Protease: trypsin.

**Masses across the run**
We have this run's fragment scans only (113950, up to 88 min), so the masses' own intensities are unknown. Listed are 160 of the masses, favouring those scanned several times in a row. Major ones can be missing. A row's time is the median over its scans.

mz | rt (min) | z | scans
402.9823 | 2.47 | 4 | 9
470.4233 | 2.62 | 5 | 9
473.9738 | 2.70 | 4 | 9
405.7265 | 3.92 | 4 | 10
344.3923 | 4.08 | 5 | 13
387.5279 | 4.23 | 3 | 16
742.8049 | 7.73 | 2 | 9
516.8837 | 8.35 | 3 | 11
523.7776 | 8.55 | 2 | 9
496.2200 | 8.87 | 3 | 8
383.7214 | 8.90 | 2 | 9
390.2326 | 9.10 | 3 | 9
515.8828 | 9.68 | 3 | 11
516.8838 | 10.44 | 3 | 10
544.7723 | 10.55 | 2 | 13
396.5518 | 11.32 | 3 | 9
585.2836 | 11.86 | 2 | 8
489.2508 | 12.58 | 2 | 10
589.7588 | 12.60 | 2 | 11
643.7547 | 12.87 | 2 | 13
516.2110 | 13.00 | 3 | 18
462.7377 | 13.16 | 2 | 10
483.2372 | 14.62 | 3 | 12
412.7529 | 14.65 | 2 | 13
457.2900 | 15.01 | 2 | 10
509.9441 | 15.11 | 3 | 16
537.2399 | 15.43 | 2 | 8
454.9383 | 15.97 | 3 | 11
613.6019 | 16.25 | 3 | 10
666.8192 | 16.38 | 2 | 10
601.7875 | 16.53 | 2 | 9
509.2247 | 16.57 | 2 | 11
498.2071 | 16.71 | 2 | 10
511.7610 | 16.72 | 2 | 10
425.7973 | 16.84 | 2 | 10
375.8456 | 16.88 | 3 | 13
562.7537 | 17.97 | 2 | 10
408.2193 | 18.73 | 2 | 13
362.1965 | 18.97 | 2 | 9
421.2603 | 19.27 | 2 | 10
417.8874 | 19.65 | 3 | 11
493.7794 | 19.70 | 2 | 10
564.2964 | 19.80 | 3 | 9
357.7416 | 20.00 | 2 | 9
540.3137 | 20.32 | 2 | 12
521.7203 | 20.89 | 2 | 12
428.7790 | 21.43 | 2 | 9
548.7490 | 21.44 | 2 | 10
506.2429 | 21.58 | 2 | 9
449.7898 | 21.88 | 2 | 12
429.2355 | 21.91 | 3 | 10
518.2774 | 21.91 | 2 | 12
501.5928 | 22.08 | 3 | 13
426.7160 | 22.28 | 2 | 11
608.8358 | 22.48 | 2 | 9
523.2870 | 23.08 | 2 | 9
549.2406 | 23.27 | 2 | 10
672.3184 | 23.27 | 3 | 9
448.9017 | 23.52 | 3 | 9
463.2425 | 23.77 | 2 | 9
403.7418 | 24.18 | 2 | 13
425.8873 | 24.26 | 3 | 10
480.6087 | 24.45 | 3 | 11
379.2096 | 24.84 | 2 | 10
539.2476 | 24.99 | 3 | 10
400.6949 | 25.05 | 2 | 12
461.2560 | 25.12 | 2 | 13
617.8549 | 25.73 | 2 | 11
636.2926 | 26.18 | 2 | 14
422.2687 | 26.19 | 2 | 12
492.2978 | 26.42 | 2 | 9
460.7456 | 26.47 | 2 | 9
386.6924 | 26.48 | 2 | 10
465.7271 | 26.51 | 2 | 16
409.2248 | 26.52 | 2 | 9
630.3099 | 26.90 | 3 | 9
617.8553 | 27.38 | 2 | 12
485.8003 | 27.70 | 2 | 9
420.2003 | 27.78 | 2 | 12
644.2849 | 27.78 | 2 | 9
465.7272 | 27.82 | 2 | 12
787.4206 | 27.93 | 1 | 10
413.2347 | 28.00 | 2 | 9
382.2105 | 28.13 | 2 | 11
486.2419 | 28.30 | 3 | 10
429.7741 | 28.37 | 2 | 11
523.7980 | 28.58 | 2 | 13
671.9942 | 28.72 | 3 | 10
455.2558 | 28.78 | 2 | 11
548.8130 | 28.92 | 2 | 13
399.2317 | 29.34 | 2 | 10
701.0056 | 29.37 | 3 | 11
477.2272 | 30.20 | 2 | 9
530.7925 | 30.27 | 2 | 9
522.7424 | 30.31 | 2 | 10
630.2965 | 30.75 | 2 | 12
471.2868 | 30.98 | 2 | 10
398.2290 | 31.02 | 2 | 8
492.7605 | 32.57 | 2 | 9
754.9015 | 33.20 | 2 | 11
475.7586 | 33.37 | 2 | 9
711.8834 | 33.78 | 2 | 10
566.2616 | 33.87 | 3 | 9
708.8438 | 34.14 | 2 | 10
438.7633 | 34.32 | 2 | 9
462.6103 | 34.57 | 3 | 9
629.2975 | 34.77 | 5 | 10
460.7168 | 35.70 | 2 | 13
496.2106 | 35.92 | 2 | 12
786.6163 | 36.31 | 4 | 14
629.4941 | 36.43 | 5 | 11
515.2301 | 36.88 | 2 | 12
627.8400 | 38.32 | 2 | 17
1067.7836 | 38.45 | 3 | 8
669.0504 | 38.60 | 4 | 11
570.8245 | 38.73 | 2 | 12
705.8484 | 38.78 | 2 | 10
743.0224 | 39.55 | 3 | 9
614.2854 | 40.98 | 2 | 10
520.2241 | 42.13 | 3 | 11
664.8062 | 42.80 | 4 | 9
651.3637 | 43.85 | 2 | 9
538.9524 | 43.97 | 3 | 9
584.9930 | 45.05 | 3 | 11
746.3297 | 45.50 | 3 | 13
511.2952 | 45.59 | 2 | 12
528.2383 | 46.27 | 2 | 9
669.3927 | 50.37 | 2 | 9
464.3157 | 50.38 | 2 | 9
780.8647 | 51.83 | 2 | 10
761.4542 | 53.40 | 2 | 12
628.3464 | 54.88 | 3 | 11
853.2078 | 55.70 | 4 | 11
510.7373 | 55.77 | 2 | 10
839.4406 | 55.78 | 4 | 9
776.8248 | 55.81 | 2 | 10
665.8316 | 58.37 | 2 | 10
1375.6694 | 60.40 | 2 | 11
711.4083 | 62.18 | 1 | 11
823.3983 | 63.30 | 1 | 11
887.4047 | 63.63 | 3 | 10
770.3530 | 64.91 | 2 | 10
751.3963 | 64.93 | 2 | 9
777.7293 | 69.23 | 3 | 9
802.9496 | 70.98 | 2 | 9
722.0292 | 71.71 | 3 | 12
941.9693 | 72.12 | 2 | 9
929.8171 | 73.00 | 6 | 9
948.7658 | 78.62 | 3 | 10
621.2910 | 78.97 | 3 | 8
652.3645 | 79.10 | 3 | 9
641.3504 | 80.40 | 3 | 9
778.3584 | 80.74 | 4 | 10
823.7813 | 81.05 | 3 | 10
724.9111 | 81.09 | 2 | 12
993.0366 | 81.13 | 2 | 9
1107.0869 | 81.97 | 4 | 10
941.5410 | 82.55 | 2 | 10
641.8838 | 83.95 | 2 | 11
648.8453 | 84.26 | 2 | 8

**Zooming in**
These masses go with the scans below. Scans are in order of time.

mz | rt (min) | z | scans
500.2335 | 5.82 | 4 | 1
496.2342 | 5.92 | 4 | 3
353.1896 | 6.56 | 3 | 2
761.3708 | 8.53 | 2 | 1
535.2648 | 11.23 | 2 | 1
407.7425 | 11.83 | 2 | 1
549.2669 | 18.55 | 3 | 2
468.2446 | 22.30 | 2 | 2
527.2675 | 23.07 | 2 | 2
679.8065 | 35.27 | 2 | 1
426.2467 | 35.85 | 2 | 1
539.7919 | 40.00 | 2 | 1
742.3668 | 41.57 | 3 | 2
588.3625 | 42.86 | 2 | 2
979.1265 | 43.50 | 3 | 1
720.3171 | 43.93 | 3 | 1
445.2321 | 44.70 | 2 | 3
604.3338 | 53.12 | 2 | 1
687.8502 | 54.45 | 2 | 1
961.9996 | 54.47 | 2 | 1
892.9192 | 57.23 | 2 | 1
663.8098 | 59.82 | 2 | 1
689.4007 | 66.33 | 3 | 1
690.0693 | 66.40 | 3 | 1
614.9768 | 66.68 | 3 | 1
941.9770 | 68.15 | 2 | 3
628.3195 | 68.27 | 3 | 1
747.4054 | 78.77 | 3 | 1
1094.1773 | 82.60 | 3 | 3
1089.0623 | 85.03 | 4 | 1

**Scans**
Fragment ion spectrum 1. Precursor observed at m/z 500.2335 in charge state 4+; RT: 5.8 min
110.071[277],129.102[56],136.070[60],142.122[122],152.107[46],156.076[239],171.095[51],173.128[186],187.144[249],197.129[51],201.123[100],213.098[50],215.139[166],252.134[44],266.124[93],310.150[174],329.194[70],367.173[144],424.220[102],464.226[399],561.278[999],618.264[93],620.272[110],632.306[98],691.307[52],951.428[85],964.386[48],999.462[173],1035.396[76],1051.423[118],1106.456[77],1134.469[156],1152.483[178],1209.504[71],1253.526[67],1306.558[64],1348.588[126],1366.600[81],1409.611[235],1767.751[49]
Fragment matches:
156.076	y1 +H
213.098	y2 +G
310.150	y3 +P
367.173	y4 +G
464.226	y5 +P
561.278	y6 +P
632.306	y7 +A
215.139	b2 +LT
1366.600	b12
197.129	b2-18
1348.588	b12-18
187.144	a2
999.462	precursor^2
173.128	internal-TV-28
201.123	internal-TV
252.134	internal-PPG
110.071	immonium H
Assignment: LTVASHEEM[Oxidation]HNTAPPGPGH (85%)

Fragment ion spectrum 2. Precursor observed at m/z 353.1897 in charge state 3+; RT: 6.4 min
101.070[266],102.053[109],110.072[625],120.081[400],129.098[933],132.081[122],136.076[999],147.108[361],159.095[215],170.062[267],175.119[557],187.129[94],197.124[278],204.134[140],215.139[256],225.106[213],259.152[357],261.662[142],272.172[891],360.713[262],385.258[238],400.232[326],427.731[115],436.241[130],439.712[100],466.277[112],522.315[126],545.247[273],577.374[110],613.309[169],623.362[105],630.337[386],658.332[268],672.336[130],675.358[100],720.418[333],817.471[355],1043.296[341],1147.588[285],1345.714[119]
Fragment matches:
175.119	y1 +R
272.172	y2 +P
400.232	y3 +Q
436.241	y7^2
545.247	b4
658.332	b5 +L
427.731	y7-17^2
630.337	a5
101.070	immonium Q
Assignment: WRDSLQPR (85%)

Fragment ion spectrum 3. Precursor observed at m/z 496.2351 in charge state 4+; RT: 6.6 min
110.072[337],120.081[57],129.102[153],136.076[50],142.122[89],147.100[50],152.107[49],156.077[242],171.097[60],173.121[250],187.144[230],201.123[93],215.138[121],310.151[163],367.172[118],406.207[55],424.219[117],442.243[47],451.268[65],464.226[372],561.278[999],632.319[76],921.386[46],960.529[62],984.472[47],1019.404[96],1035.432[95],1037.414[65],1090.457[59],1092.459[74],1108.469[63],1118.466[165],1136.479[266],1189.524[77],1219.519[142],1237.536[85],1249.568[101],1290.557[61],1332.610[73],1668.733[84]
Against scan 1, the neutral mass is about 15.99 Da lighter. The peaks in common include scan 1's b2, y1, y3, y4, y5, y6 and y7.
Fragment matches:
156.077	y1 +H
310.151	y3 +PG
367.172	y4 +G
464.226	y5 +P
561.278	y6 +P
632.319	y7 +A
984.472	y10 +HNT
1668.733	y16
215.138	b2 +LT
1249.568	b11
1332.610	b12-18
187.144	a2
201.123	internal-TV
406.207	internal-PPGPG
110.072	immonium H
Assignment: LTVASHEEMHNTAPPGPGH (99%)

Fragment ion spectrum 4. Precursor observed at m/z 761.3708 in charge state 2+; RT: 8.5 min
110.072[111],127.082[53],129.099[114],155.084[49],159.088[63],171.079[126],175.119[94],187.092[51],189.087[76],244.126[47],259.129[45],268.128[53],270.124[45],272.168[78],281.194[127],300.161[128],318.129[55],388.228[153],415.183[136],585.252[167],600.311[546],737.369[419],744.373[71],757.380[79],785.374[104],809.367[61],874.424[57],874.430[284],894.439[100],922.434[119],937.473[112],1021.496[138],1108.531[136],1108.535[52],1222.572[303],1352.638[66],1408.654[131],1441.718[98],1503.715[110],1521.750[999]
Fragment matches:
175.119	y1 +R
388.228	y3 +NV
600.311	y5 +PD
737.369	y6 +H
874.430	y7 +H
1021.496	y8 +F
1108.531	y9 +S
1222.572	y10 +N
1408.654	y11 +W
785.374	b6
922.434	b7 +H
757.380	a6
894.439	a7
110.072	immonium H
Assignment: LWNSFHHPDNVR (99%)

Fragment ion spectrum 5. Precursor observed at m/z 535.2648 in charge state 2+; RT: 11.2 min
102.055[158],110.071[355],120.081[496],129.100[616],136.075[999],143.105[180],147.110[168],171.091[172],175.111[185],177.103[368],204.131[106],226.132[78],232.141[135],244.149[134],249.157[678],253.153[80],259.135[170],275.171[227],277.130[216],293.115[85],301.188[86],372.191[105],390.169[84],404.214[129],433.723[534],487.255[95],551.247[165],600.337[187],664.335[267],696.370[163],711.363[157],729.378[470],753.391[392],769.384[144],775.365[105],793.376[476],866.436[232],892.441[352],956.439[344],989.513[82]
Fragment matches:
204.131	y2 +GK
275.171	y3 +A
404.214	y4 +E
551.247	y5 +M[Oxidation]
664.335	y6 +L
793.376	y7 +E
956.439	y8 +Y
600.337	y6-64
729.378	y7-64
775.365	y7-18
892.441	y8-64
249.157	a2
390.169	internal-ELM[Oxidation]
102.055	immonium E
136.075	immonium Y
Assignment: IYELM[Oxidation]EAGK (99%)

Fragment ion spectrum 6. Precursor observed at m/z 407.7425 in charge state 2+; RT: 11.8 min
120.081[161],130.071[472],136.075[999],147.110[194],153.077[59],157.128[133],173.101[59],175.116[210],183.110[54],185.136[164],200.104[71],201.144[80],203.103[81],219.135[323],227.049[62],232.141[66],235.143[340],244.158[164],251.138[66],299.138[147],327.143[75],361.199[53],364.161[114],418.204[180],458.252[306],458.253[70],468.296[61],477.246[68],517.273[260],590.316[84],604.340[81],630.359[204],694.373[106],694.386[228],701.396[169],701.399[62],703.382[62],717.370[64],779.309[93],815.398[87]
Fragment matches:
232.141	y2 +GR
418.204	y4 +GE
517.273	y5 +V
630.359	y6 +I
701.396	y7 +A
Assignment: LAIVGEGR (99%)

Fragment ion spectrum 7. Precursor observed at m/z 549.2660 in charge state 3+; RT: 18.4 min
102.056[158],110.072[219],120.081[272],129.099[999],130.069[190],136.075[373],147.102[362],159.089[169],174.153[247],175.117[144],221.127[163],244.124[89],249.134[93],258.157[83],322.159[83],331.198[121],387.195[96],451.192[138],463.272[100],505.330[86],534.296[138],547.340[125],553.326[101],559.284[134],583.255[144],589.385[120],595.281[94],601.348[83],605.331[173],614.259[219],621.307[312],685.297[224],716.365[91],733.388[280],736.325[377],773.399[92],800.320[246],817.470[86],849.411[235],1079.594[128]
Fragment matches:
175.117	y1 +R
322.159	y2 +M[Oxidation]
451.192	y3 +E
614.259	y4 +Y
685.297	y5 +A
800.320	y6 +D
534.296	b4
605.331	b5 +A
733.388	b6 +Q
258.157	y2-64
736.325	y6-64
849.411	y7-64
716.365	b6-17
102.056	immonium E
136.075	immonium Y
Assignment: KYIEAQLDAYEM[Oxidation]R (99%)

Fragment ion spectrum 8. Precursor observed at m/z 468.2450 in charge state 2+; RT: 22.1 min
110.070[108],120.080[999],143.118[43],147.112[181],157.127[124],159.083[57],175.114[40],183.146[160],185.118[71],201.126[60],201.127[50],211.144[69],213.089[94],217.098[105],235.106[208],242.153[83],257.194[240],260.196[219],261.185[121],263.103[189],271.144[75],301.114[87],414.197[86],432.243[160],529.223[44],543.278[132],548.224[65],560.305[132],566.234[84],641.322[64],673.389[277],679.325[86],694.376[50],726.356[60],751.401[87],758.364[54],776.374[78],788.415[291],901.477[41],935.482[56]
Fragment matches:
147.112	y1 +K
260.196	y2 +I
432.243	y4 +GD
560.305	y5 +Q
673.389	y6 +I
788.415	y7 +D
263.103	b2 +FD
543.278	y5-17
235.106	a2
935.482	precursor
301.114	internal-QGD
414.197	internal-DIQG
120.080	immonium F
Assignment: FDIQGDIK (99%)

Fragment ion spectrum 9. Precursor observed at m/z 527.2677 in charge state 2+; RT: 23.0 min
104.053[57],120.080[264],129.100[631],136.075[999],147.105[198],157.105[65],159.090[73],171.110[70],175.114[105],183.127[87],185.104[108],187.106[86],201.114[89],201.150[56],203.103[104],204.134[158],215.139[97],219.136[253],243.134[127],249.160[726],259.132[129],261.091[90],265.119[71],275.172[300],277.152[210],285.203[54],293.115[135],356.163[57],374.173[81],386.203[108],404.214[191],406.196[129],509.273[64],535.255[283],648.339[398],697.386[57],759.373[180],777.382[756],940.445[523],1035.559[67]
Compared with scan 5, the neutral mass is about 15.99 Da lighter. Recurring here: that scan's y2, y3 and y4. Shifted by that mass: scan 5's y5 to 535.255, y6 to 648.339, y7 to 777.382, y8 to 940.445.
Fragment matches:
204.134	y2 +GK
275.172	y3 +A
404.214	y4 +E
535.255	y5 +M
648.339	y6 +L
777.382	y7 +E
940.445	y8 +Y
277.152	b2 +IY
406.196	b3 +E
187.106	y2-17
386.203	y4-18
759.373	y7-18
249.160	a2
215.139	internal-EL-28
243.134	internal-EL
261.091	internal-ME
265.119	internal-YE-28
293.115	internal-YE
356.163	internal-ELM-18
374.173	internal-ELM
104.053	immonium M
136.075	immonium Y
Assignment: IYELMEAGK (99%)

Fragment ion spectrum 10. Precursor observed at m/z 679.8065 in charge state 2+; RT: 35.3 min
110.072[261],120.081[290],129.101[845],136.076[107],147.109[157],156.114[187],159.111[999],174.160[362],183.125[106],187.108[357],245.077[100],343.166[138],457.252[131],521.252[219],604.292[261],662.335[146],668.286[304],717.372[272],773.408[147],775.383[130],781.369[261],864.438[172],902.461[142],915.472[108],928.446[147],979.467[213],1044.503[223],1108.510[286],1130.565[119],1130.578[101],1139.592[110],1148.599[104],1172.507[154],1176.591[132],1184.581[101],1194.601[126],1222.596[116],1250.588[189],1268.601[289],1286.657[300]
Fragment matches:
521.252	y4
668.286	y5 +M[Oxidation]
781.369	y6 +L
928.446	y7 +F
1172.507	y9 +ED
187.108	b2 +SV
457.252	y4-64
604.292	y5-64
717.372	y6-64
864.438	y7-64
979.467	y8-64
1108.510	y9-64
159.111	a2
120.081	immonium F
Assignment: SVEDFLM[Oxidation]AM[Oxidation]QR (99%)

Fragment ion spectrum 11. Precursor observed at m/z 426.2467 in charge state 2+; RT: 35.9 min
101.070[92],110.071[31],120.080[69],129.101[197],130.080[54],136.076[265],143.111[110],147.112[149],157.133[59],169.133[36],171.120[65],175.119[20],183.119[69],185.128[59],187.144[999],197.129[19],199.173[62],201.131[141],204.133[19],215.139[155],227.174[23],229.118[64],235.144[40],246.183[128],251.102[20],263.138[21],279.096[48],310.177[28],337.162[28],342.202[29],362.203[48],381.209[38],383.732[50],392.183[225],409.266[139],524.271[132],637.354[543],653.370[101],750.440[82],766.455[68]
Fragment matches:
147.112	y1 +K
246.183	y2 +V
524.271	y4 +DY
637.354	y5 +L
750.440	y6 +L
215.139	b2 +TL
129.101	y1-18
310.177	y5-18^2
197.129	b2-18
187.144	a2
227.174	internal-LL
229.118	internal-LD
235.144	internal-YV-28
251.102	internal-DY-28
263.138	internal-YV
279.096	internal-DY
342.202	internal-LLD
392.183	internal-LDY
136.076	immonium Y
Assignment: TLLDYVK (98%)

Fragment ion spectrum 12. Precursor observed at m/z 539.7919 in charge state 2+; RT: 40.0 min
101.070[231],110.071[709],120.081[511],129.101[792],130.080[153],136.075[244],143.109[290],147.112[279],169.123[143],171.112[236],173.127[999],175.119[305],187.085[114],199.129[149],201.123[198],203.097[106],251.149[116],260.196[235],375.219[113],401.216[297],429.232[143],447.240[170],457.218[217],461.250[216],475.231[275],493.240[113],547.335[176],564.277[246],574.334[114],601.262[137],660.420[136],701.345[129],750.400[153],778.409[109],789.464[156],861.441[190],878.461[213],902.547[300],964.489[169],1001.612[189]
Fragment matches:
147.112	y1 +K
260.196	y2 +I
375.219	y3 +D
750.400	y6 +DFI
878.461	y7 +Q
201.123	b2 +TV
129.101	y1-18
861.441	y7-17
173.127	a2
101.070	immonium Q
120.081	immonium F
Assignment: TVQDFIDIK (99%)

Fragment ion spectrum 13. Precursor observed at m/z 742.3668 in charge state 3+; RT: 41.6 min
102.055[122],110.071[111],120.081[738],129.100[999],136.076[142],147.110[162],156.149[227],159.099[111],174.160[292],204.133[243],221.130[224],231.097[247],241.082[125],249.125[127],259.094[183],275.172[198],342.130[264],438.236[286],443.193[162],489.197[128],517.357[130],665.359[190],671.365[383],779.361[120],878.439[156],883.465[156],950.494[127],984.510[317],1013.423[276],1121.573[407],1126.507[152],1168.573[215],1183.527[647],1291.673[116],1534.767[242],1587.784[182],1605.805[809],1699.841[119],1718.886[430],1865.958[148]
Fragment matches:
204.133	y2 +GK
275.172	y3 +A
438.236	y4 +Y
883.465	y8
984.510	y9 +T
1121.573	y10 +H
1291.673	y12 +GL
1534.767	y14 +NE
1605.805	y15 +A
1718.886	y16 +I
1865.958	y17 +F
259.094	b2 +EE
1587.784	y15-18
241.082	b2-18
342.130	b3-18
489.197	b4-18
102.055	a1
231.097	a2
221.130	internal-TF-28
249.125	internal-TF
110.071	immonium H
120.081	immonium F
136.076	immonium Y
Assignment: EETFIANEGLHTGQFIYAGK (99%)

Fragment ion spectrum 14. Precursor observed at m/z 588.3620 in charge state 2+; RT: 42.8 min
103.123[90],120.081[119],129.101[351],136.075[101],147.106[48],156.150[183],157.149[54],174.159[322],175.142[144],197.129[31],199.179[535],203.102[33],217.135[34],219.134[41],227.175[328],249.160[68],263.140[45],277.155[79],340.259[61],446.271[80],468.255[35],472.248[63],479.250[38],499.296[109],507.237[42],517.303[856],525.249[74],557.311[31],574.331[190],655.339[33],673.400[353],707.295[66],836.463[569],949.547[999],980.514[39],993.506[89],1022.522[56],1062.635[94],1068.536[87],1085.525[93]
Fragment matches:
446.271	y4
574.331	y5 +Q
673.400	y6 +V
836.463	y7 +Y
949.547	y8 +L
1062.635	y9 +I
227.175	b2 +II
340.259	b3 +L
199.179	a2
249.160	internal-LY-28
263.140	internal-YV
277.155	internal-LY
136.075	immonium Y
Assignment: IILYVQSIAR (99%)

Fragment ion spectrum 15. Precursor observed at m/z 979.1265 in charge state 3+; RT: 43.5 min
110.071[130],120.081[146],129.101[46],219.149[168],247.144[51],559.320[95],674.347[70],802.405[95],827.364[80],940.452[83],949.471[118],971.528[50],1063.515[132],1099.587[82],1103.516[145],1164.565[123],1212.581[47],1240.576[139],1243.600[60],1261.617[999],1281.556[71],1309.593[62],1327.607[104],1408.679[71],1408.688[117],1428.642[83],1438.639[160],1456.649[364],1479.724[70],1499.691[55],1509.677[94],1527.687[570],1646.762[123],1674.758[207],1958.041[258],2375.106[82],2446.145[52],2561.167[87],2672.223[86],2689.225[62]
Fragment matches:
559.320	y5
674.347	y6 +D
802.405	y7 +Q
949.471	y8 +F
1063.515	y9 +N
1164.565	y10 +T
1261.617	y11 +P
1408.688	y12 +F
1479.724	y13 +A
2375.106	y20
2446.145	y21 +A
2561.167	y22 +D
2689.225	y23 +Q
247.144	b2 +FV
827.364	b7
940.452	b8 +L
1103.516	b9 +Y
1240.576	b10 +H
1327.607	b11 +S
1456.649	b12 +E
1527.687	b13 +A
1674.758	b14 +F
1243.600	y11-18
1309.593	b11-18
1438.639	b12-18
1509.677	b13-18
2672.223	b23-18
219.149	a2
1212.581	a10
1499.691	a13
1646.762	a14
110.071	immonium H
120.081	immonium F
Assignment: FVQDAHELYHSEAFPTNFQDLEAAR (99%)

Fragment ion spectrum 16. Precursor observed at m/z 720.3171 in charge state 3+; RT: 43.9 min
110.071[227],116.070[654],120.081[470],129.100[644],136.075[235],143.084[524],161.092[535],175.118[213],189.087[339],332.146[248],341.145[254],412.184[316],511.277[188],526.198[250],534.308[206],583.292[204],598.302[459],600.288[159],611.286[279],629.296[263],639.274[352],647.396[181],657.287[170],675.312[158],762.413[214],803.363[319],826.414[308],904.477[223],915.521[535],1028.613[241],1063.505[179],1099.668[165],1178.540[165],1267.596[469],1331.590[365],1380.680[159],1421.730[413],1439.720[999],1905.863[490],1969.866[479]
Fragment matches:
175.118	y1 +R
598.302	y4 +YM[Oxidation]L
826.414	y6 +DI
1331.590	y11
1969.866	y17
657.287	y17^3
189.087	b2 +ST
762.413	y6-64
1267.596	y11-64
1380.680	y12-64
1905.863	y17-64
161.092	a2
110.071	immonium H
120.081	immonium F
136.075	immonium Y
Assignment: STN[Deamidated]GDTHLGGEDFDIYM[Oxidation]LR isolated at M+1 (65%)

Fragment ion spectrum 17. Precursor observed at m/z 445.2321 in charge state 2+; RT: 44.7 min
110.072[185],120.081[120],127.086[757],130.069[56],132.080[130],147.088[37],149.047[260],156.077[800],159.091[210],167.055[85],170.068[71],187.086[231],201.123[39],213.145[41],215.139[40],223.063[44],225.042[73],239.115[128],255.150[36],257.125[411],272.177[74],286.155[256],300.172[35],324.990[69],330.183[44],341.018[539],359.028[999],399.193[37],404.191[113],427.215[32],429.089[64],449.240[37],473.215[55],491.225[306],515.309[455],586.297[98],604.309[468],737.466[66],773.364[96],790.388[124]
Fragment matches:
156.077	y1 +H
257.125	y2 +T
404.191	y3 +F
491.225	y4 +S
604.309	y5 +L
790.388	y6 +W
286.155	b2 +VW
239.115	y2-18
473.215	y4-18
586.297	y5-18
201.123	internal-LS
272.177	internal-WL-28
300.172	internal-WL
449.240	internal-LSFT
110.072	immonium H
120.081	immonium F
159.091	immonium W
Assignment: VWLSFTH (99%)

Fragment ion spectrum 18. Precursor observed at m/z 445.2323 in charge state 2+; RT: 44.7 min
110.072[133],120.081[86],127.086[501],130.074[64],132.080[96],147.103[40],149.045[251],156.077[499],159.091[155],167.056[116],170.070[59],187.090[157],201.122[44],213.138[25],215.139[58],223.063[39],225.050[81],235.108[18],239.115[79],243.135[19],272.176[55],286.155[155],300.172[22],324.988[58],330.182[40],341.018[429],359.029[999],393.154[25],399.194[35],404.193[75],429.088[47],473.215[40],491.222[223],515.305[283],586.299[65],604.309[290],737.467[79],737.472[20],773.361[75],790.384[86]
Same precursor as scan 17 and at about the same time. The peaks in common include that scan's b2, y1, y3, y4, y5 and y6.
Fragment matches:
156.077	y1 +H
404.193	y3 +FT
491.222	y4 +S
604.309	y5 +L
790.384	y6 +W
286.155	b2 +VW
239.115	y2-18
473.215	y4-18
586.299	y5-18
110.072	immonium H
120.081	immonium F
159.091	immonium W
Assignment: VWLSFTH (99%)

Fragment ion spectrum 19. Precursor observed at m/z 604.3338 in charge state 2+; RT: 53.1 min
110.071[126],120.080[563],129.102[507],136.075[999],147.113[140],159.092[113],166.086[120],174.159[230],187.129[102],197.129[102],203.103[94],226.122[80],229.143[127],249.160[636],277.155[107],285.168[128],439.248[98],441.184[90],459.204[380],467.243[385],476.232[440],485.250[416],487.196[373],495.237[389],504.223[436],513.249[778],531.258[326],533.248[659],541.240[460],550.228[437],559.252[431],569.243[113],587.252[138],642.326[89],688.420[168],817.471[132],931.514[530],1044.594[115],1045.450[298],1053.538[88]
Fragment matches:
147.113	y1 +K
688.420	y6
817.471	y7 +E
931.514	y8 +N
1044.594	y9 +L
277.155	b2 +YL
129.102	y1-18
249.160	a2
136.075	immonium Y
Assignment: YLNELDSLLK (99%)

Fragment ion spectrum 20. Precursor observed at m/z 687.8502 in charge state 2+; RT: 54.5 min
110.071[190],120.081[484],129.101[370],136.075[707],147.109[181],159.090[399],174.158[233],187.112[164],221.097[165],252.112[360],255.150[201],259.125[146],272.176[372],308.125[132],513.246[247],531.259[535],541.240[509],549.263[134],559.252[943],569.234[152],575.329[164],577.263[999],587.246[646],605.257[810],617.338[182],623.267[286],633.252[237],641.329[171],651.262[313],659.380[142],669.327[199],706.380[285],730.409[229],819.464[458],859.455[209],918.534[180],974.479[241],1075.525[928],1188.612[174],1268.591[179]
Fragment matches:
659.380	y5
730.409	y6 +A
859.455	y7 +E
974.479	y8 +D
1075.525	y9 +T
1188.612	y10 +L
272.176	a2
159.090	immonium W
Assignment: WLTDEALEELR (99%)

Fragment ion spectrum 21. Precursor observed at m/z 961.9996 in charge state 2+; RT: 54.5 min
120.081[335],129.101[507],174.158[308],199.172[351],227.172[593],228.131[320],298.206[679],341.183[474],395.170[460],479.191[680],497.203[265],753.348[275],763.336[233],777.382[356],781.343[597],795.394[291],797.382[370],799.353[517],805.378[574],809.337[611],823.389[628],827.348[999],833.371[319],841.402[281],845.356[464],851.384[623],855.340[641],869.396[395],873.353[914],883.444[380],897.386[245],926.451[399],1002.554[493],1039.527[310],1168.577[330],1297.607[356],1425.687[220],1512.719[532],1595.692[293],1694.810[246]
Fragment matches:
926.451	y8
1039.527	y9 +L
1168.577	y10 +E
1297.607	y11 +E
1425.687	y12 +Q
1512.719	y13 +S
227.172	b2 +LL
129.101	y1-18
Assignment: LLALSQEELESYSAELK (90%)

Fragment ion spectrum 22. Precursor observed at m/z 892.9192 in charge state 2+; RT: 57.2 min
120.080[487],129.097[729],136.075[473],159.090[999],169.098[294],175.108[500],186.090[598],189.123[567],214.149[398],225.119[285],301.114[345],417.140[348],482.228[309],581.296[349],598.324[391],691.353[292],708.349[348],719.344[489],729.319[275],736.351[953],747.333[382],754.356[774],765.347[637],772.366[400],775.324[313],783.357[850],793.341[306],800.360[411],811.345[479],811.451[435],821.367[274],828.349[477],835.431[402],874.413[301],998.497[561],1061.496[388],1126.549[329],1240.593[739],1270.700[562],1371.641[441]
Fragment matches:
736.351	y6
835.431	y7 +V
998.497	y8 +Y
1126.549	y9 +Q
1240.593	y10 +N
1371.641	y11 +M
186.090	b2 +NA
301.114	b3 +D
719.344	y6-17
120.080	immonium F
136.075	immonium Y
Assignment: NADLMNQYVEFVADR (99%)

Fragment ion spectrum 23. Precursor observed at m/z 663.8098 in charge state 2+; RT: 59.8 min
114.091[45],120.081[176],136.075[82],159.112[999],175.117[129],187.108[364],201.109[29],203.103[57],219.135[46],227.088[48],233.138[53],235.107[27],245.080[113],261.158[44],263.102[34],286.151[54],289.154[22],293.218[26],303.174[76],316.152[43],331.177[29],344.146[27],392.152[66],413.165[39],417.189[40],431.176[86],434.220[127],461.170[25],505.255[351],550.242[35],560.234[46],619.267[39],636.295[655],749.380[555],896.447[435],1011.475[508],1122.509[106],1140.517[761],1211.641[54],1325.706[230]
Compared with scan 10, this peptide measures about 31.99 Da lighter. Recurring here: that scan's b2. Moved by the same mass: that scan's y5 to 636.295, y6 to 749.380, y7 to 896.447, y9 to 1140.517.
Fragment matches:
175.117	y1 +R
303.174	y2 +Q
434.220	y3 +M
505.255	y4 +A
636.295	y5 +M
749.380	y6 +L
896.447	y7 +F
1011.475	y8 +D
1140.517	y9 +E
187.108	b2 +SV
316.152	b3 +E
431.176	b4 +D
286.151	y2-17
417.189	y3-17
619.267	y5-17
1122.509	y9-18
413.165	b4-18
560.234	b5-18
159.112	a2
235.107	internal-DF-28
261.158	internal-FL
263.102	internal-DF
344.146	internal-VED
120.081	immonium F
Assignment: SVEDFLMAMQR (99%)

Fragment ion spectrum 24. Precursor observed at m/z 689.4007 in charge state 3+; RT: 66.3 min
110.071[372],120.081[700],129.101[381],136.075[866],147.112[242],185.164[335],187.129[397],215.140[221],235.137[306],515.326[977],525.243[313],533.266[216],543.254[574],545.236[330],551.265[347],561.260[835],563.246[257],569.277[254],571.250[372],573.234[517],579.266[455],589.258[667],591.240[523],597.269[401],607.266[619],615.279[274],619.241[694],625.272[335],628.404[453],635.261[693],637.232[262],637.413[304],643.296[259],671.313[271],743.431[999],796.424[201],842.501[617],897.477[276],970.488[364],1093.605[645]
Fragment matches:
147.112	y1 +K
515.326	y5
628.404	y6 +L
743.431	y7 +D
842.501	y8 +V
796.424	b7
897.477	b8 +T
129.101	y1-18
1093.605	b10-18
110.071	immonium H
136.075	immonium Y
Assignment: VYSPHVLTLTLVDLPGLTK (90%)

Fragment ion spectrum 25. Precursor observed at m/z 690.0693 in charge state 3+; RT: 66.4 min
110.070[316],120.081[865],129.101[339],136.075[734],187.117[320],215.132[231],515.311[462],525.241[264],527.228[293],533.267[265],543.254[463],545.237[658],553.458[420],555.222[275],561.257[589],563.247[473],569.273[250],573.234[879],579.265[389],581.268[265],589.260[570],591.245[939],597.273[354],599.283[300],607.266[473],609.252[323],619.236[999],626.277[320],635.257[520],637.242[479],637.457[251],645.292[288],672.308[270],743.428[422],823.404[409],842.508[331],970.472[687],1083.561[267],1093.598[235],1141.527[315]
Fragment matches:
515.311	y5
743.428	y7 +DL
842.508	y8 +V
129.101	y1-18
1093.598	b10-18
110.070	immonium H
136.075	immonium Y
Assignment: VYSPHVLTLTLVDLPGLTK isolated at M+2 (60%)

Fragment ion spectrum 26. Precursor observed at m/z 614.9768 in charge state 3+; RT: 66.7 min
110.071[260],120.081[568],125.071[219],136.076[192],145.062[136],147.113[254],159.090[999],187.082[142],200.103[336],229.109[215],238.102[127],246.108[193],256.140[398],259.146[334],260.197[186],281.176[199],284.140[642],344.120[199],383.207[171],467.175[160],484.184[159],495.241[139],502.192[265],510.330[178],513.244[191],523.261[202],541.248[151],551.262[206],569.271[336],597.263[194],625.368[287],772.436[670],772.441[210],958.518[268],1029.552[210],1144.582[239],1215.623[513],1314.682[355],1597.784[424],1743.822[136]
Fragment matches:
147.113	y1 +K
260.197	y2 +L
625.368	y5 +DHI
772.436	y6 +F
958.518	y7 +W
1029.552	y8 +A
1144.582	y9 +D
1215.623	y10 +A
1314.682	y11 +V
145.062	b2 +SG
246.108	b3 +T
284.140	internal-PW
383.207	internal-PWV
513.244	internal-FDHI
569.271	internal-PWVAD
110.071	immonium H
120.081	immonium F
159.090	immonium W
Assignment: SGTPWVADAWFDHILK (99%)

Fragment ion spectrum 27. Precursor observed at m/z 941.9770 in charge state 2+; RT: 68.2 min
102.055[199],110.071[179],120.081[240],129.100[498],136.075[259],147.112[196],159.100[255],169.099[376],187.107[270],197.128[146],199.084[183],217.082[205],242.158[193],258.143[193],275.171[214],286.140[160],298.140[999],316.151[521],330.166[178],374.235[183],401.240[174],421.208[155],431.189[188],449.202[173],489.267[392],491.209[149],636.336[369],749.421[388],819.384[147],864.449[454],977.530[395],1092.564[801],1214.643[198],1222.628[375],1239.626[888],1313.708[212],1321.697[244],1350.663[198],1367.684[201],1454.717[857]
Fragment matches:
147.112	y1 +K
275.171	y2 +Q
489.267	y4 +DV
636.336	y5 +F
749.421	y6 +L
864.449	y7 +D
977.530	y8 +L
1092.564	y9 +D
1239.626	y10 +F
1367.684	y11 +Q
1454.717	y12 +S
187.107	b2 +VS
316.151	b3 +E
258.143	y2-17
1350.663	y11-17
169.099	b2-18
298.140	b3-18
217.082	internal-SE
330.166	internal-SEI
102.055	immonium E
120.081	immonium F
Assignment: VSEISQFDLDLFDVQK (99%)

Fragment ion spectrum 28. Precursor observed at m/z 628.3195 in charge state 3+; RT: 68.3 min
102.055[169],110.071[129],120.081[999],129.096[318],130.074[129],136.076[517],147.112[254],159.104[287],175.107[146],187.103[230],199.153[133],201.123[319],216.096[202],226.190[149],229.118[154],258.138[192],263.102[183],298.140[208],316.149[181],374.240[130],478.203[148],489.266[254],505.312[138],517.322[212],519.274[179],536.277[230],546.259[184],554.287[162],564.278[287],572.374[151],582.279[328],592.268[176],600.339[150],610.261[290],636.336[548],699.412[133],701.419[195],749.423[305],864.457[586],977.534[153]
Same neutral mass as scan 27, at another charge and at about the same time. Shared peaks include that scan's b3, y1, y4, y5, y6, y7 and y8.
Fragment matches:
147.112	y1 +K
374.240	y3 +VQ
489.266	y4 +D
636.336	y5 +F
749.423	y6 +L
864.457	y7 +D
977.534	y8 +L
316.149	b3 +VSE
298.140	b3-18
102.055	immonium E
120.081	immonium F
Assignment: VSEISQFDLDLFDVQK (99%)

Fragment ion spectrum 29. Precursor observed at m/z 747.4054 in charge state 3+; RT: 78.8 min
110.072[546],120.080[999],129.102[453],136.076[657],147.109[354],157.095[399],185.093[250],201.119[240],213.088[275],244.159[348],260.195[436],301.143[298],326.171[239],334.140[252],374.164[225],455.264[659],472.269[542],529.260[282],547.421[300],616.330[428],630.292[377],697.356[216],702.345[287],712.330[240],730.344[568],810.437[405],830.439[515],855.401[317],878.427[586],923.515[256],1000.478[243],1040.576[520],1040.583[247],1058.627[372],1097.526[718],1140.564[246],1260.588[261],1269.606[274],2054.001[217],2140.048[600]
Fragment matches:
455.264	y4
830.439	y7 +DFI
472.269	y8^2 +I
1040.576	y9 +P
697.356	b6
810.437	b7 +L
923.515	b8 +L
129.102	y1-18
326.171	internal-PID
120.080	immonium F
Assignment: DIKPENLLFEPIDFIPNPK isolated at M+1 (90%)

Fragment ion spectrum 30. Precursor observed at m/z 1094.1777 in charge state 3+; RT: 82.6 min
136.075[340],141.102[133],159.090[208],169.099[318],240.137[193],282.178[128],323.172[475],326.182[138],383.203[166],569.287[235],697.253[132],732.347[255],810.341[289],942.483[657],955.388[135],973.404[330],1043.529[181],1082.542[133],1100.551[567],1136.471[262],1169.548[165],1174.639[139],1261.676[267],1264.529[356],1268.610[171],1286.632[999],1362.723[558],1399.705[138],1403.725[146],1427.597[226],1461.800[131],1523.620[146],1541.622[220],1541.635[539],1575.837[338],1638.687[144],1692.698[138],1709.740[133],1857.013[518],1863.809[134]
Fragment matches:
326.182	y3 +HAV
383.203	y4 +G
569.287	y5 +W
732.347	y6 +Y
942.483	y8 +PL
1043.529	y9 +T
1100.551	y10 +G
1286.632	y11 +W
1399.705	y12 +I
697.253	b5
810.341	b6 +L
973.404	b7 +Y
1136.471	b8 +Y
1264.529	b9 +Q
1427.597	b10 +Y
1541.635	b11 +N
1638.687	b12 +P
1082.542	y10-18
1268.610	y11-18
955.388	b7-18
1523.620	b11-18
1692.698	b13-17
1863.809	b15-18
136.075	immonium Y
159.090	immonium W
Assignment: EEDWHLYYQYNPAATIWGTPLYWGHAV (99%)

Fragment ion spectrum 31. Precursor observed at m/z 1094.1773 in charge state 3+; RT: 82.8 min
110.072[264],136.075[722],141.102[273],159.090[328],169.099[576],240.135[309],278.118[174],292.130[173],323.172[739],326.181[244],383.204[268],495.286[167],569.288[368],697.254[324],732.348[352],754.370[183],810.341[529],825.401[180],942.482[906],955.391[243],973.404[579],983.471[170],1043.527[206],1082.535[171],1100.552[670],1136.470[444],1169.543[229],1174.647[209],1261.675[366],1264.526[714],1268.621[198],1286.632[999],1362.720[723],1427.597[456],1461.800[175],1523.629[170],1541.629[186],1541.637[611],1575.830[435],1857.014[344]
Same precursor as scan 30 and at about the same time. Shared peaks include that scan's y3, y4, y5, y6, y8, y9, y10 and y11.
Fragment matches:
326.181	y3 +HAV
383.204	y4 +G
569.288	y5 +W
732.348	y6 +Y
942.482	y8 +PL
1043.527	y9 +T
1100.552	y10 +G
1286.632	y11 +W
697.254	b5
810.341	b6 +L
973.404	b7 +Y
1136.470	b8 +Y
1264.526	b9 +Q
1427.597	b10 +Y
1541.637	b11 +N
1082.535	y10-18
1268.621	y11-18
955.391	b7-18
1523.629	b11-18
141.102	internal-PA-28
169.099	internal-PA
240.135	internal-PAA
292.130	internal-YQ
754.370	internal-PLYWGH
110.072	immonium H
136.075	immonium Y
159.090	immonium W
Assignment: EEDWHLYYQYNPAATIWGTPLYWGHAV (99%)

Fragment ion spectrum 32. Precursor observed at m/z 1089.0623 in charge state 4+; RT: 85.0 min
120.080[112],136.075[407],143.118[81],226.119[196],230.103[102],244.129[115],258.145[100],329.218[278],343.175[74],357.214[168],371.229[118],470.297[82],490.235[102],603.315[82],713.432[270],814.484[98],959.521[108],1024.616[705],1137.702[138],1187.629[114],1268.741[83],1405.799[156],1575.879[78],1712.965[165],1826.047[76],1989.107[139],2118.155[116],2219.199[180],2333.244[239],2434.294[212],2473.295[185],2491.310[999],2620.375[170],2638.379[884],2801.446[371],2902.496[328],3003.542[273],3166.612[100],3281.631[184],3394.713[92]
Fragment matches:
713.432	y7
814.484	y8 +T
1024.616	y10 +PL
1137.702	y11 +L
1268.741	y12 +M
1405.799	y13 +H
1712.965	y16 +HGI
1826.047	y17 +I
1989.107	y18 +Y
2118.155	y19 +E
2219.199	y20 +T
2333.244	y21 +N
2434.294	y22 +T
2491.310	y23 +G
2638.379	y24 +F
2801.446	y25 +Y
2902.496	y26 +T
3003.542	y27 +T
3166.612	y28 +Y
3281.631	y29 +D
3394.713	y30 +I
244.129	b3 +VSG
357.214	b4 +I
470.297	b5 +L
959.521	b9
1187.629	b11 +ID
2473.295	y23-18
2620.375	y24-18
226.119	b3-18
329.218	a4
258.145	internal-SGI
371.229	internal-SGIL
120.080	immonium F
136.075	immonium Y
Assignment: VSGILFDNIIDYTTYFGTNTEYIHGIHMLPLTPASGLIR (99%)

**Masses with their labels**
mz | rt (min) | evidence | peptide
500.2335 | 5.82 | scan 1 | LTVASHEEM[Oxidation]HNTAPPGPGH
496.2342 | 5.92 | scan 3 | LTVASHEEMHNTAPPGPGH
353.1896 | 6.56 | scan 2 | WRDSLQPR
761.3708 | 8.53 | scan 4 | LWNSFHHPDNVR
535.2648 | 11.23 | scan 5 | IYELM[Oxidation]EAGK
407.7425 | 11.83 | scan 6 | LAIVGEGR
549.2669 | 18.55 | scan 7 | KYIEAQLDAYEM[Oxidation]R
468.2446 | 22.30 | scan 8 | FDIQGDIK
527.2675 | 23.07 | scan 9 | IYELMEAGK
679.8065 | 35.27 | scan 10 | SVEDFLM[Oxidation]AM[Oxidation]QR
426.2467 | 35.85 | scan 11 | TLLDYVK
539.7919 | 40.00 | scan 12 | TVQDFIDIK
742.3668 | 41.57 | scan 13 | EETFIANEGLHTGQFIYAGK
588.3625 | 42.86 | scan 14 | IILYVQSIAR
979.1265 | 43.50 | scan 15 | FVQDAHELYHSEAFPTNFQDLEAAR
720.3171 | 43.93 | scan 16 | STN[Deamidated]GDTHLGGEDFDIYM[Oxidation]LR isolated at M+1 (uncertain)
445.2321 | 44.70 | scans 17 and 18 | VWLSFTH
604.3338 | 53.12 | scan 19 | YLNELDSLLK
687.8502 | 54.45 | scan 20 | WLTDEALEELR
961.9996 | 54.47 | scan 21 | LLALSQEELESYSAELK
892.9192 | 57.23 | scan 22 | NADLMNQYVEFVADR
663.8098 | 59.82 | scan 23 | SVEDFLMAMQR
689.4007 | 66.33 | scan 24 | VYSPHVLTLTLVDLPGLTK
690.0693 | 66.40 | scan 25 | VYSPHVLTLTLVDLPGLTK isolated at M+2 (uncertain)
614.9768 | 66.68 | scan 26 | SGTPWVADAWFDHILK
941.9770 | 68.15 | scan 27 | VSEISQFDLDLFDVQK
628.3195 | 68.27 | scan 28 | VSEISQFDLDLFDVQK
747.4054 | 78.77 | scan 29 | DIKPENLLFEPIDFIPNPK isolated at M+1
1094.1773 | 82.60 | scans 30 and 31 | EEDWHLYYQYNPAATIWGTPLYWGHAV
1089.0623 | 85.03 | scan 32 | VSGILFDNIIDYTTYFGTNTEYIHGIHMLPLTPASGLIR